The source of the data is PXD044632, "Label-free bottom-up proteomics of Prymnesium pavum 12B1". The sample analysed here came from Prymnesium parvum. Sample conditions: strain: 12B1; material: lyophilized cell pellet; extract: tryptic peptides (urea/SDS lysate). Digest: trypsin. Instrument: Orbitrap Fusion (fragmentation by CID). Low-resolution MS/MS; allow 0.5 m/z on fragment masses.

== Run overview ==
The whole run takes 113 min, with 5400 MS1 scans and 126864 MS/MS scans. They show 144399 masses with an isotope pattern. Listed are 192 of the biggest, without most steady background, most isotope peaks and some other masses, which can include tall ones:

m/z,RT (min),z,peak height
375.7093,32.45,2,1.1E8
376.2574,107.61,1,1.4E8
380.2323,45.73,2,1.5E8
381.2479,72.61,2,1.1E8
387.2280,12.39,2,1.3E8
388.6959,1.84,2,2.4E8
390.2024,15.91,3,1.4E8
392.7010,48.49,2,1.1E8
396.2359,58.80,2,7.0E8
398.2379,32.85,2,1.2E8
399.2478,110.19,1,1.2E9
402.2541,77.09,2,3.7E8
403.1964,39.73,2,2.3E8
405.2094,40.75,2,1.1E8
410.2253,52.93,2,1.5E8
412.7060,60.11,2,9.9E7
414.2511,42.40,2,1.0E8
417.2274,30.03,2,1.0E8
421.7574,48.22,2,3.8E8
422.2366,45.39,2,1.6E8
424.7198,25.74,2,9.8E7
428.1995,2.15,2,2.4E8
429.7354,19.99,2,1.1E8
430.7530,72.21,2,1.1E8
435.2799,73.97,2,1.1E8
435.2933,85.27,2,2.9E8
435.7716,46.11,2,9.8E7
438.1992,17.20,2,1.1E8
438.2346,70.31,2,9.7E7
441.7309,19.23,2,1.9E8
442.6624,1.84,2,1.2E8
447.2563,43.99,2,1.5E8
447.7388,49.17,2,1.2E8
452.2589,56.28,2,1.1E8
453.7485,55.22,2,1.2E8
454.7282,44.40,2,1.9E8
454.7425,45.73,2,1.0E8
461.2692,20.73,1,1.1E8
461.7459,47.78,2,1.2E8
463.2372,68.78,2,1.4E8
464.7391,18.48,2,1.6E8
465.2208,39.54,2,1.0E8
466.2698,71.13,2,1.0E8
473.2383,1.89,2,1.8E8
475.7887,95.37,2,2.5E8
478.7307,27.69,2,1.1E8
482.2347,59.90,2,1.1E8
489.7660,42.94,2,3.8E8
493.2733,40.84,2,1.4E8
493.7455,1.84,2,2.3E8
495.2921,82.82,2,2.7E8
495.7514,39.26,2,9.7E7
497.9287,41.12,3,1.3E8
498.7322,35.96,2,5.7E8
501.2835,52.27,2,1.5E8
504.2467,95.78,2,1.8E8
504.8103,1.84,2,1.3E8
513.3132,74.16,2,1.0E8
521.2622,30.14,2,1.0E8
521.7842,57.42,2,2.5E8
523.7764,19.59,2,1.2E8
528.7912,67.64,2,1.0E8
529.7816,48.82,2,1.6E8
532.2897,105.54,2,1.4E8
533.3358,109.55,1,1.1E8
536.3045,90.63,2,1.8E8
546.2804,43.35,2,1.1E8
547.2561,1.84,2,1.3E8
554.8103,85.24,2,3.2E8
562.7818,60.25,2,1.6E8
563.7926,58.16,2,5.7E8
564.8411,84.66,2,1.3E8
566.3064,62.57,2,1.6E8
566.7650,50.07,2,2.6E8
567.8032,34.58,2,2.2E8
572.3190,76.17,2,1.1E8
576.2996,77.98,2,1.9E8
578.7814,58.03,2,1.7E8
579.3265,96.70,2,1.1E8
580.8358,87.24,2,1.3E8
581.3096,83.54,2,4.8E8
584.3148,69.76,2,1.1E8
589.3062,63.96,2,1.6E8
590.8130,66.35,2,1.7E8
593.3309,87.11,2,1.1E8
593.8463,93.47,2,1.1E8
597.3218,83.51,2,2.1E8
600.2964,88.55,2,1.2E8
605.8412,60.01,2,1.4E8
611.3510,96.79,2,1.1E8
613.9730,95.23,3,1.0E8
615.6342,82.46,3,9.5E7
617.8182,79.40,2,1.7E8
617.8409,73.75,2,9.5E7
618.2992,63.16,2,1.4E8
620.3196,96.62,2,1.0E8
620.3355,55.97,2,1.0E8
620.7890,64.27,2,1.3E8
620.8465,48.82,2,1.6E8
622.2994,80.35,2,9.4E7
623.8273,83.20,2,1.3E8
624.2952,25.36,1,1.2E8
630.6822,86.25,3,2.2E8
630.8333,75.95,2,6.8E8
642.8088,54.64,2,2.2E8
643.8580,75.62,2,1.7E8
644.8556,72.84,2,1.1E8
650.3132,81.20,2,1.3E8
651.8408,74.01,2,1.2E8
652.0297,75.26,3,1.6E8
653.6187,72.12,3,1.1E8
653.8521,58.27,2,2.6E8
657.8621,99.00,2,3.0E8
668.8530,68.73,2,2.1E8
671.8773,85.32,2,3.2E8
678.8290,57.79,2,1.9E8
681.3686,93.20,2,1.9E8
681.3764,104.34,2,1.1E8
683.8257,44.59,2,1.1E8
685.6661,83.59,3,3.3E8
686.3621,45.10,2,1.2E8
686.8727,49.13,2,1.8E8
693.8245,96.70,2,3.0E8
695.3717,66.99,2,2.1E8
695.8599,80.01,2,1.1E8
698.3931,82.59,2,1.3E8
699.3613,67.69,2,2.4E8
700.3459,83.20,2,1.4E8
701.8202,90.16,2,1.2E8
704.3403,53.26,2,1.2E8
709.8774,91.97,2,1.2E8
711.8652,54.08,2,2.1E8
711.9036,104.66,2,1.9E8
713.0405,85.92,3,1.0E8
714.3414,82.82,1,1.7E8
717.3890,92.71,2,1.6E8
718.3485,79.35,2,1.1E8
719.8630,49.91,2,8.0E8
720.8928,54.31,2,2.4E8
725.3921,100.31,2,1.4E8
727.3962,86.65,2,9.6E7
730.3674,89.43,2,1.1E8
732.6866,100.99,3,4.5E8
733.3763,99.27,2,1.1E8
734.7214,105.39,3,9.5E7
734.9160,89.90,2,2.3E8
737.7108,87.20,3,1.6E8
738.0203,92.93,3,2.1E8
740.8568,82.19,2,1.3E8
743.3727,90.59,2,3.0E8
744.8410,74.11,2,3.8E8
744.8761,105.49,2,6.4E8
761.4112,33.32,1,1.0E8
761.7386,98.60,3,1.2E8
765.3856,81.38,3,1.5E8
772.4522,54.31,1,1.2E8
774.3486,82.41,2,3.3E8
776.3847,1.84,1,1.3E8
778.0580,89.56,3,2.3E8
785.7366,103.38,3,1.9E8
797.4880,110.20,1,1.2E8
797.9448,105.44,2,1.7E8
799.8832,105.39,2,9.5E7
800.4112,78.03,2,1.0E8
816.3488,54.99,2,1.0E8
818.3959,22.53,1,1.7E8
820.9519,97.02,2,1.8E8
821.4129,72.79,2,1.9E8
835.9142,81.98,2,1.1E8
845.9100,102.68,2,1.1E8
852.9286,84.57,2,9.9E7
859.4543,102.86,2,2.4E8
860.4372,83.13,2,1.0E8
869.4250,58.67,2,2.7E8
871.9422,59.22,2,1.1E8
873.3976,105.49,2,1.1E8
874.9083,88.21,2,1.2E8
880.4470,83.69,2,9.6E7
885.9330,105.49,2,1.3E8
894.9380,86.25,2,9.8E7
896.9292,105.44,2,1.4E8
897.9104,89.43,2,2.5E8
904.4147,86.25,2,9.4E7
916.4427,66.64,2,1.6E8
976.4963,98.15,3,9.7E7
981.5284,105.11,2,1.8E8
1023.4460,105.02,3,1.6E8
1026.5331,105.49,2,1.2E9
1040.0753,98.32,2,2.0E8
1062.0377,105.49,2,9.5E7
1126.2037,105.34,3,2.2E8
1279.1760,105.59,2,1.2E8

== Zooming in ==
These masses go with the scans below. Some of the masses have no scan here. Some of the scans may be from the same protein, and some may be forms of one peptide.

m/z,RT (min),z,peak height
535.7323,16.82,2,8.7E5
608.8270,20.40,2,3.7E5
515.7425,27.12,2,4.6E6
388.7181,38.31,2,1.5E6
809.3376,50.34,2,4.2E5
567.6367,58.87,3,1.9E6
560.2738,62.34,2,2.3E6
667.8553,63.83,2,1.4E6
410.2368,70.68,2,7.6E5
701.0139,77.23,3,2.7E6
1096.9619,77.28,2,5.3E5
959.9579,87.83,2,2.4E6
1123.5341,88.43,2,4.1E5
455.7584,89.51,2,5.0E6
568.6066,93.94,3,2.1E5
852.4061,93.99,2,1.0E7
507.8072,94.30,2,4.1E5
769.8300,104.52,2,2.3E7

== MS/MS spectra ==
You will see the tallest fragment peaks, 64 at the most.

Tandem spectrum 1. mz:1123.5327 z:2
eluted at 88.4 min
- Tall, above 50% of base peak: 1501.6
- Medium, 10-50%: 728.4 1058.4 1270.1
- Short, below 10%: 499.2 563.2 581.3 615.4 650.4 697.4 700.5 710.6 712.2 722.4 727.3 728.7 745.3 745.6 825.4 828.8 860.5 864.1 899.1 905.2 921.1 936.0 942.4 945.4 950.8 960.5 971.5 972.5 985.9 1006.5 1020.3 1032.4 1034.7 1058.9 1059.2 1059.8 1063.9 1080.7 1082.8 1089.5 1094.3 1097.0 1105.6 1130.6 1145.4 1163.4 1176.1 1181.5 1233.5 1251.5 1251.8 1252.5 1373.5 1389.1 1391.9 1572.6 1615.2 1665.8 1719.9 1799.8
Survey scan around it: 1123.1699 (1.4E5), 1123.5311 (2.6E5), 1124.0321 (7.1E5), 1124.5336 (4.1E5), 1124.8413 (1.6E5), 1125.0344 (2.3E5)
Annotation: y5 = 563.2, y6 +S = 650.4, y10 = 1006.5, y15 = 1501.6, y16 +A = 1572.6, b7 = 745.3, b7-H2O = 727.3, b7-NH3 = 728.4, b8-NH3 = 825.4, b17-H2O = 1665.8, a5 = 499.2, y21-H2O^2 or y21-NH3^2 = 1058.4
Match: LGNIEFAPPADDGAEVSSPTMK
Probability correct: 80%
Next best: -

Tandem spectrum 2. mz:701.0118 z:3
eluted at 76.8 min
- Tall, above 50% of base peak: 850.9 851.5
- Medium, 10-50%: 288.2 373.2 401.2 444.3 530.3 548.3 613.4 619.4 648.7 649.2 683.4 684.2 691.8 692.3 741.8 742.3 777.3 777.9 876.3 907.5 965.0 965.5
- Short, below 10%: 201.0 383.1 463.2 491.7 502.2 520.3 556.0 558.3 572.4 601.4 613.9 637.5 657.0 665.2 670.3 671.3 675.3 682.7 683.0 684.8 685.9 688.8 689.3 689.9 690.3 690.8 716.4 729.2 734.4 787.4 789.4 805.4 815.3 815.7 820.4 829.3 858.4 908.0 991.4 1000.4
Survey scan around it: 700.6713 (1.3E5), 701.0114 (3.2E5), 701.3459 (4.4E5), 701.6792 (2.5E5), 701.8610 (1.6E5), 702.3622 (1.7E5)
Annotation: y4 = 444.3, y9^2 = 463.2, y10^2 +G = 491.7, y11^2 +Q = 556.0, y12^2 +D = 613.4, y13^2 +A = 648.7, y14^2 +A = 684.2, y15^2 +D = 741.8, y16^2 +A = 777.3, y17^2 +F = 850.9, y18^2 +I = 907.5, y19^2 +D = 965.0, b3 +TAD = 288.2, b4 +I = 401.2, b5 +F = 548.3, b6 +A = 619.4, b7 +D = 734.4, b8 +A = 805.4, b9 +A = 876.3, b10 +D = 991.4, b17^2 = 829.3, b5-H2O = 530.3, b6-H2O = 601.4, b7-H2O = 716.4, b8-H2O = 787.4, b9-H2O = 858.4, a4 = 373.2, a5 = 520.3
Match: TADIFADAADQGGSHTVVVAR
Probability correct: 99%
Next best: -

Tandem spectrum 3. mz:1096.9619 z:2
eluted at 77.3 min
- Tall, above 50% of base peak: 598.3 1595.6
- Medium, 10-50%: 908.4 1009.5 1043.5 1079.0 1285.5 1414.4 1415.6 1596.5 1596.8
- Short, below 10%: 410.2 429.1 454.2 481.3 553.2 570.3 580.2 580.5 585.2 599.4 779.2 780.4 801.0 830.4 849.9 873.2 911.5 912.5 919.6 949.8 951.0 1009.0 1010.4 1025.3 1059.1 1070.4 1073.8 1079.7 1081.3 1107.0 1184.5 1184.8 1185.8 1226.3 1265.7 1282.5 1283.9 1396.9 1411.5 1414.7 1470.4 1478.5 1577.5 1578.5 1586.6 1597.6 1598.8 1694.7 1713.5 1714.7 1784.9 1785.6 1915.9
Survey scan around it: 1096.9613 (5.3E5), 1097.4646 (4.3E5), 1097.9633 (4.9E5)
Annotation: y8 = 779.2, y9 +E = 908.4, y10 +T = 1009.5, y13 +DGT = 1282.5, y14 +E = 1411.5, y16 +PS = 1595.6, y17 +V = 1694.7, b5 = 598.3, b8 +PSE = 911.5, b11 +DGT = 1184.5, b12 +T = 1285.5, b13 +E = 1414.4, b16 +GNQ = 1713.5, b17 +A = 1784.9, b18 +M = 1915.9, y16-H2O = 1577.5, b3-H2O = 410.2, b4-H2O = 481.3, b5-H2O = 580.2, a5 = 570.3, b5 isotope = 599.4, y8 isotope = 780.4, y10 isotope = 1010.4, y16-H2O isotope = 1578.5, y16 isotope = 1596.5, b16 isotope = 1714.7
Match: YYTAVPSEDGTTEGNQAMTSA
Probability correct: 99%
Next best: -

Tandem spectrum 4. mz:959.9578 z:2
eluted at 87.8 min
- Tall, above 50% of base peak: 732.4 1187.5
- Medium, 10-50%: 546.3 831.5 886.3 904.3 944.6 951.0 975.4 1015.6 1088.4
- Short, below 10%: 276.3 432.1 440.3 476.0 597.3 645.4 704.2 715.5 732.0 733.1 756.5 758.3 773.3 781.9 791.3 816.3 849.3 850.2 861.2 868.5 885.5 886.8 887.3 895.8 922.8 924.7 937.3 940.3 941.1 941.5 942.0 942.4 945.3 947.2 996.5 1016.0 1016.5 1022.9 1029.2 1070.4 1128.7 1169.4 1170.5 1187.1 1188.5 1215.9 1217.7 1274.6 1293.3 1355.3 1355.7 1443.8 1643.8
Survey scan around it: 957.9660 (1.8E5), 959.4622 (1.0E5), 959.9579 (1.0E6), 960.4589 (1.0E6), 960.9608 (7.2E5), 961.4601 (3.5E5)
Annotation: -
Match: none found

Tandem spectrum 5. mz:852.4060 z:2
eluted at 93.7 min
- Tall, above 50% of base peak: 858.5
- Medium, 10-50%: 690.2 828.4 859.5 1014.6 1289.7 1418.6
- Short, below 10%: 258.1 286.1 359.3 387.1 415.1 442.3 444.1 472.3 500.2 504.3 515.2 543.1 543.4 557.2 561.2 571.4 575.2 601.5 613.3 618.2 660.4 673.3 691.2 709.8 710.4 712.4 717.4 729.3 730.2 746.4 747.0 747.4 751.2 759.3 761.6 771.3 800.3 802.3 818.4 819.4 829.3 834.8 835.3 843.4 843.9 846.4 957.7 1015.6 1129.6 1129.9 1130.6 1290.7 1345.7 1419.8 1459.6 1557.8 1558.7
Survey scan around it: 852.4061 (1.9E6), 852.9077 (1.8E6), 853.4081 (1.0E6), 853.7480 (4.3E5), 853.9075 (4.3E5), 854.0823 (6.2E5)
Annotation: y3 +LVK = 359.3, y4 +L = 472.3, y5 +E = 601.5, y6 +C[Carbamidomethyl] = 761.6, y7 +P = 858.5, y8 +V = 957.7, y9 +G = 1014.6, y10 +D = 1129.6, y11 +C[Carbamidomethyl] = 1289.7, y12 +E = 1418.6, y12^2 = 709.8, b2 +WV = 286.1, b3 +E = 415.1, b4 +C[Carbamidomethyl] = 575.2, b5 +D = 690.2, b6 +G = 747.4, b7 +V = 846.4, b11 = 1345.7, b13 +LV = 1557.8, b4-H2O = 557.2, b6-H2O = 729.3, b7-H2O = 828.4, a2 = 258.1, a3 = 387.1, a7 = 818.4, prec-H2O^2 = 843.4, b5 isotope = 691.2, b7-H2O isotope = 829.3, y7 isotope = 859.5, y9 isotope = 1015.6, y11 isotope = 1290.7, y12 isotope = 1419.8, b13 isotope = 1558.7
Match: WVEC[Carbamidomethyl]DGVPC[Carbamidomethyl]ELLVK
Probability correct: 99%
Next best: -

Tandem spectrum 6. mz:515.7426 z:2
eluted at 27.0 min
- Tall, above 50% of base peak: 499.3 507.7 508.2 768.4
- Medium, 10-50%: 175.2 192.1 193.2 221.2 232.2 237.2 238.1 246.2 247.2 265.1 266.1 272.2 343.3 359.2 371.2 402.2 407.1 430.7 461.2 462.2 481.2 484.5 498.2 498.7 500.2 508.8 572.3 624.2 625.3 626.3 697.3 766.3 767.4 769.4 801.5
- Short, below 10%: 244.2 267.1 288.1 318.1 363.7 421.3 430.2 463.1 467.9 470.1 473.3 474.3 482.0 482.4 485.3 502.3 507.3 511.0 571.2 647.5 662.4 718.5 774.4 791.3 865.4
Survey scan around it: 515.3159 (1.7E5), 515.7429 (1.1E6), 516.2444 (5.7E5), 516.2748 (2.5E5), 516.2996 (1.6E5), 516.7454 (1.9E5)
Annotation: -
Match: none found

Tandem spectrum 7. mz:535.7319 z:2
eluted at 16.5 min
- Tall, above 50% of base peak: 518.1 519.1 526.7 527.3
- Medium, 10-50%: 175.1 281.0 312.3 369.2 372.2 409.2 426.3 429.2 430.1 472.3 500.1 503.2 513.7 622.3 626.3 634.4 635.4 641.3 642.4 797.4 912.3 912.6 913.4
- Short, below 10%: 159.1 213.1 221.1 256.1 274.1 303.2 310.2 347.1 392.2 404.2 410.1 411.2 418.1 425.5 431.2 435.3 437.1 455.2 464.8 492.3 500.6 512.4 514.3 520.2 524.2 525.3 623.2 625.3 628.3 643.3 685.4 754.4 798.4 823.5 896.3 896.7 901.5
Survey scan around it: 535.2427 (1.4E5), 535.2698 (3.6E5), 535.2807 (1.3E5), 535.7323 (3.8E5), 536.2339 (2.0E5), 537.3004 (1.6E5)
Annotation: y3 +AEK = 347.1, y4 +A = 418.1, y6 +DT = 634.4, y7 +Y = 797.4, y8 +D = 912.6, b2 +AS = 159.1, b3 +D = 274.1, b4 +Y = 437.1, b3-H2O = 256.1, a4 = 409.2, a5 = 524.2, a6 = 625.3, prec-H2O^2 = 526.7, y7 isotope = 798.4
Match: ASDYDTAAEK
Probability correct: 99%
Next best: -

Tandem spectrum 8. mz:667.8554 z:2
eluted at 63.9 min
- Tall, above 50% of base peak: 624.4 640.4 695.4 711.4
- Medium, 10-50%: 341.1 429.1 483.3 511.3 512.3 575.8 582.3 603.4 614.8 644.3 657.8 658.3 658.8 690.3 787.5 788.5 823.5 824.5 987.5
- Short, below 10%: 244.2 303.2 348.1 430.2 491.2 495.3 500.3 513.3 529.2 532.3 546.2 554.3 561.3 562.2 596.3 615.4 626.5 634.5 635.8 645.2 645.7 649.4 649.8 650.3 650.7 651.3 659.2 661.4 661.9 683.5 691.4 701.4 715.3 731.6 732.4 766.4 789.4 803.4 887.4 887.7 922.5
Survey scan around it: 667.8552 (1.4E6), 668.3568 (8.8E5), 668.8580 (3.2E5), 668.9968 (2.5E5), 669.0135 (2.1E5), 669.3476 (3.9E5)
Annotation: y2 +PK = 244.2, y7 = 640.4, y8 +A = 711.4, y9 +I = 824.5, y10 +Y = 987.5, y11^2 +Y = 575.8, b3 +LAY = 348.1, b4 +Y = 511.3, b5 +I = 624.4, b6 +A = 695.4, y3-NH3 = 341.1, a4 = 483.3, a5 = 596.3, prec-H2O^2 = 658.8
Match: LAYYIAPGGANPK
Probability correct: 99%
Next best: -

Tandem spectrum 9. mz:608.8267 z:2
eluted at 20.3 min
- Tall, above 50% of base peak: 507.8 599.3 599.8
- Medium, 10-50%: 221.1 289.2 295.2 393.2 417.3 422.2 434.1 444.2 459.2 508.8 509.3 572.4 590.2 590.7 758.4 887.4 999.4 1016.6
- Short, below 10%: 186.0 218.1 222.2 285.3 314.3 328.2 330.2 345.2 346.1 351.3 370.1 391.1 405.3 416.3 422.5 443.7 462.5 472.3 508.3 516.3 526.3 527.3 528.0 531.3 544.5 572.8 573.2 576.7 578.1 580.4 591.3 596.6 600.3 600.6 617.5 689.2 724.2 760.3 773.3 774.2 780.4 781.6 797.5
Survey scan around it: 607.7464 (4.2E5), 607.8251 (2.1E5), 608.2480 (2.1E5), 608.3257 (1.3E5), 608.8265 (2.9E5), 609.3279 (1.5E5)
Annotation: y2 +AK = 218.1, y3 +Q = 346.1, y5 +II = 572.4, y6^2 +E = 351.3, y7 +G = 758.4, y8^2 +K = 443.7, y9^2 +G = 472.3, y10^2 +A = 507.8, b6 = 516.3, b10 = 999.4, y3-H2O = 328.2, b5 or y4 = 459.2, prec-H2O^2 = 599.8
Match: SDAGKGEIIQAK
Probability correct: 99%
Next best: -

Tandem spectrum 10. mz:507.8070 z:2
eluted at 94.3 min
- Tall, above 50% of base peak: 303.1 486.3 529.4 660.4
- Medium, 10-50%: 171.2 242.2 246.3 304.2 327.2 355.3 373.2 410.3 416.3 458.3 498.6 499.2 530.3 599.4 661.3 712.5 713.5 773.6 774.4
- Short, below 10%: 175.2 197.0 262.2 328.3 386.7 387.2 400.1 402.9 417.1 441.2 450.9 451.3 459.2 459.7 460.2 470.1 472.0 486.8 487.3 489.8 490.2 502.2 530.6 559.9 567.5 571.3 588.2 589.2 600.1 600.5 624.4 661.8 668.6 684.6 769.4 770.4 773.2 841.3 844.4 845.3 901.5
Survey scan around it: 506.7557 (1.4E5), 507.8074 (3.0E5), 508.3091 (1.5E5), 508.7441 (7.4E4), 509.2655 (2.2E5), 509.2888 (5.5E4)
Annotation: y1 +R = 175.2, y2 +A = 246.3, y3 +G = 303.1, y4 +L = 416.3, y5 +L = 529.4, y6 +M = 660.4, y7 +L = 773.6, y8 +A = 844.4, y9 +G = 901.5, y9^2 = 451.3, b2 +LG = 171.2, b3 +A = 242.2, b4 +L = 355.3, b5 +M = 486.3, b6 +L = 599.4, b7 +L = 712.5, b8 +G = 769.4, a5 = 458.3, prec-H2O^2 = 498.6, y4 isotope = 417.1, y5 isotope = 530.3, y6 isotope = 661.3, b7 isotope = 713.5, b8 isotope = 770.4, y8 isotope = 845.3
Match: LGALMLLGAR
Probability correct: 99%
Next best: -

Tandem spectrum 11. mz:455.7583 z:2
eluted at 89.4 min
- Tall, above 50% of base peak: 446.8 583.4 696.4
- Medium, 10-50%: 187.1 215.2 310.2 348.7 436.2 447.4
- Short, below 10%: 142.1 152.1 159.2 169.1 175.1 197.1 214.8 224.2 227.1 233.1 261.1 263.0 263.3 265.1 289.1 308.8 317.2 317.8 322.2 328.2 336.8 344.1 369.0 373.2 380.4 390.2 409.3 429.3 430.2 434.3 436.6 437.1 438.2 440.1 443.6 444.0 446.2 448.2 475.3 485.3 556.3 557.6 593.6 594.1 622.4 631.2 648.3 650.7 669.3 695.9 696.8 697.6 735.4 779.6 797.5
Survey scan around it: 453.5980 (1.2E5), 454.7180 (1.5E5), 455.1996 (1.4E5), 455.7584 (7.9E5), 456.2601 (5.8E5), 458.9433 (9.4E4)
Annotation: y1 +R = 175.1, y2 +N = 289.1, y3 +F = 436.2, y4 +F = 583.4, y5 +L = 696.4, y5^2 = 348.7, y6 +T = 797.5, b2 +LT = 215.2, b3 +L = 328.2, b4 +F = 475.3, b5 +F = 622.4, b2-H2O = 197.1, b3-H2O = 310.2, a2 = 187.1, prec-H2O^2 = 446.8
Match: LTLFFNR
Probability correct: 99%
Next best: -

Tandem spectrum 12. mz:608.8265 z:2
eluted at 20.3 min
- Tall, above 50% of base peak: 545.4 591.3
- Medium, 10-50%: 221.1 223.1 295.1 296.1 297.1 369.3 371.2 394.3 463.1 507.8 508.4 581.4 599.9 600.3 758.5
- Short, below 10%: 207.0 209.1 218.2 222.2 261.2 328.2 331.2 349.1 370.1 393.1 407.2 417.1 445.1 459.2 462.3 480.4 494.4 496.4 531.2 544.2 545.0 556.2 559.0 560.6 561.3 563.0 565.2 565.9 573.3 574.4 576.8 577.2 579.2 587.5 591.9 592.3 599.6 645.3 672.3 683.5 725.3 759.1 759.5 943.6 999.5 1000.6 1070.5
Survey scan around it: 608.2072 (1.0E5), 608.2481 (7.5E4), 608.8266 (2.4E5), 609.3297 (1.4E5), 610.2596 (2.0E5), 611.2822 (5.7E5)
Same precursor as scan 9 and at about the same time. Recurring here: scan 9's b10, y2, y7 and y10^2.
Annotation: y2 +AK = 218.2, y7 = 758.5, y9 +GK = 943.6, y10^2 +A = 507.8, b4 = 331.2, b7 +KGE = 645.3, b10 +IIQ = 999.5, b11 +A = 1070.5, y3-H2O = 328.2, y6-H2O = 683.5, prec-H2O^2 = 599.9
Match: SDAGKGEIIQAK
Probability correct: 99%
Next best: -

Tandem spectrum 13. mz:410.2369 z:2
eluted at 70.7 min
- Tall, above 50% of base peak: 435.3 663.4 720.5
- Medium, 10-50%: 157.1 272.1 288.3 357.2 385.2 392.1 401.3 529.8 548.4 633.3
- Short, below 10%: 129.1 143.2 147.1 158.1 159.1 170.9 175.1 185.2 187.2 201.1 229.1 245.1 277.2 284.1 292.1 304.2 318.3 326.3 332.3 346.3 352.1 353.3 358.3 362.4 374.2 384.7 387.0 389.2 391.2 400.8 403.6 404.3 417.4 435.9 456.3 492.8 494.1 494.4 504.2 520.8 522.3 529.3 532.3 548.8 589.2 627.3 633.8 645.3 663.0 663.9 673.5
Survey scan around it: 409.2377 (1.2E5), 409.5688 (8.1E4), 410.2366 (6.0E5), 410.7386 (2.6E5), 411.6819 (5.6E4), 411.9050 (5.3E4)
Annotation: y1 +R = 175.1, y2 +L = 288.3, y3 +F = 435.3, y4 +I = 548.4, y5 +D = 663.4, y6 +G = 720.5, b2 +VG = 157.1, b3 +D = 272.1, b4 +I = 385.2, b5 +F = 532.3, a2 = 129.1, prec-H2O^2 = 401.3
Match: VGDIFLR
Probability correct: 95%
Next best: -

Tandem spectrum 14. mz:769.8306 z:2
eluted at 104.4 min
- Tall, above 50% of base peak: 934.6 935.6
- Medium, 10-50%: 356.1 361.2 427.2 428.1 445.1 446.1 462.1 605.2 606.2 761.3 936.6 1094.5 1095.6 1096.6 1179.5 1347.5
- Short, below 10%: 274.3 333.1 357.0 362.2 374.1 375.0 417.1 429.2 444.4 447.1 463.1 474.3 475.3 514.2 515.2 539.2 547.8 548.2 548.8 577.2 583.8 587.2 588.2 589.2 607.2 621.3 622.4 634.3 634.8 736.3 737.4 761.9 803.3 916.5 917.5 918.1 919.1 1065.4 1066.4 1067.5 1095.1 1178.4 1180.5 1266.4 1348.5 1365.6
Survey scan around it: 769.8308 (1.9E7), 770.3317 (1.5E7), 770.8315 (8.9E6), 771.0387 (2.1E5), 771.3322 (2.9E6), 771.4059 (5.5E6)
Annotation: -
Match: none found

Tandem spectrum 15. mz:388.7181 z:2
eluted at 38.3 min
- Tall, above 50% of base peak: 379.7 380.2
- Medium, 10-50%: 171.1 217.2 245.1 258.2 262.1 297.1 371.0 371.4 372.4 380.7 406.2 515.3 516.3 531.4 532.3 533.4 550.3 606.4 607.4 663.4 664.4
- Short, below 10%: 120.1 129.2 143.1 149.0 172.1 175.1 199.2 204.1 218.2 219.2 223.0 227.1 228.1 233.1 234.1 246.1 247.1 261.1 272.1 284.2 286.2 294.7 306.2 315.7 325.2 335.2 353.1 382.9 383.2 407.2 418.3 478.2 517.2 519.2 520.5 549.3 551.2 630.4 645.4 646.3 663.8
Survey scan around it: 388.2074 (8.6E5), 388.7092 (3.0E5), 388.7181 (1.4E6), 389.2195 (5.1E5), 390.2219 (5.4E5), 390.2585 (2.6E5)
Annotation: y2 +GK = 204.1, y3 +M = 335.2, y4 +A = 406.2, y5 +L = 519.2, y6 +S = 606.4, y7 +G = 663.4, b2 +IG = 171.1, b3 +S = 258.2, b7 = 630.4, y1-H2O = 129.2, y7-H2O = 645.4, b4-H2O = 353.1, a2 = 143.1, prec-H2O^2 = 379.7, y4 isotope = 407.2, y6 isotope = 607.4
Match: IGSLAMGK
Probability correct: 98%
Next best: -

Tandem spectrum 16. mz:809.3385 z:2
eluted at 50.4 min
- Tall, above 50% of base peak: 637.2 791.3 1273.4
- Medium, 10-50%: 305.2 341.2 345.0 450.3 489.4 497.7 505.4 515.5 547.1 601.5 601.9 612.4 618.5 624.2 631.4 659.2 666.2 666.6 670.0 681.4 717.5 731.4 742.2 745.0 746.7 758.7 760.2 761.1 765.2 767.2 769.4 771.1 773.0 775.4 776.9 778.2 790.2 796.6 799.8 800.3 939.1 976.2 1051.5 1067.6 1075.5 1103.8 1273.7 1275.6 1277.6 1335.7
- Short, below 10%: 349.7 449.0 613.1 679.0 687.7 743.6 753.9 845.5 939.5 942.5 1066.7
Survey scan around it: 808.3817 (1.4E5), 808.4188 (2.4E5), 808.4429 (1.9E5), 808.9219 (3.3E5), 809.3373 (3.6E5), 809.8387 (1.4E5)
Annotation: y3 +QWR = 489.4, y4 +E = 618.5, y8 = 976.2, y11 +PAE = 1273.4, y11^2 = 637.2, b4 = 345.0, b7-H2O = 624.2, b8-H2O = 681.4, prec-H2O^2 = 800.3
Match: GDATPAEGDEGEQWR
Probability correct: 90%
Next best: -

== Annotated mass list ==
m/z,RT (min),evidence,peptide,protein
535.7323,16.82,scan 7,ASDYDTAAEK,KIF-binding protein (A0AB34K467)
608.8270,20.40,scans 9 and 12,SDAGKGEIIQAK,KIF-binding protein (A0AB34K467)
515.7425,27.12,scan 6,not assigned,-
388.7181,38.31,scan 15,IGSLAMGK,KIF-binding protein (A0AB34K467)
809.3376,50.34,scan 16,GDATPAEGDEGEQWR,Uncharacterized protein (A0AB34IFV0)
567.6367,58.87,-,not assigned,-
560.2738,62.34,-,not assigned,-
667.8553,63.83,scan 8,LAYYIAPGGANPK,Uncharacterized protein (A0AB34IFV0)
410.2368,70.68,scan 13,VGDIFLR,Uncharacterized protein (A0AB34IFV0)
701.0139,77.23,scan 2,TADIFADAADQGGSHTVVVAR,Uncharacterized protein (A0AB34IFV0)
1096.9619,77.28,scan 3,YYTAVPSEDGTTEGNQAMTSA,KIF-binding protein (A0AB34K467)
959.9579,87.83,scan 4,not assigned,-
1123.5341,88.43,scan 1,LGNIEFAPPADDGAEVSSPTMK (uncertain),"Uncharacterized protein (A0AB34IFV0), if the peptide is right"
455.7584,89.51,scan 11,LTLFFNR,Nitrate/nitrite transporter (A0AB34JQH5)
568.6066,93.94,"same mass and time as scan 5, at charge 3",WVEC[Carbamidomethyl]DGVPC[Carbamidomethyl]ELLVK,Nitrate/nitrite transporter (A0AB34JQH5)
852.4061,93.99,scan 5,WVEC[Carbamidomethyl]DGVPC[Carbamidomethyl]ELLVK,Nitrate/nitrite transporter (A0AB34JQH5)
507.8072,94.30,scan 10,LGALMLLGAR,Uncharacterized protein (A0AB34IFV0)
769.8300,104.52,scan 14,not assigned,-

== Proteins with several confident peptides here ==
- Scans 2, 8, 10, 13 and 16: 5 peptides of Uncharacterized protein (AB1Y20_014294, A0AB34IFV0). These scans cover residues 289-303, 961-967, 976-996, 1060-1069 and 1190-1202 of its 1292 residues. Scan 1 may belong here too.
- Scans 3, 7, 9, 12 and 15: 4 peptides of KIF-binding protein (AB1Y20_009454, A0AB34K467). These scans cover residues 32-43, 56-65, 144-151 and 194-214 of its 214 residues.
- Scans 5 and 11: 2 peptides of Nitrate/nitrite transporter (AB1Y20_018069, A0AB34JQH5). These scans cover residues 322-328 and 447-460 of its 616 residues.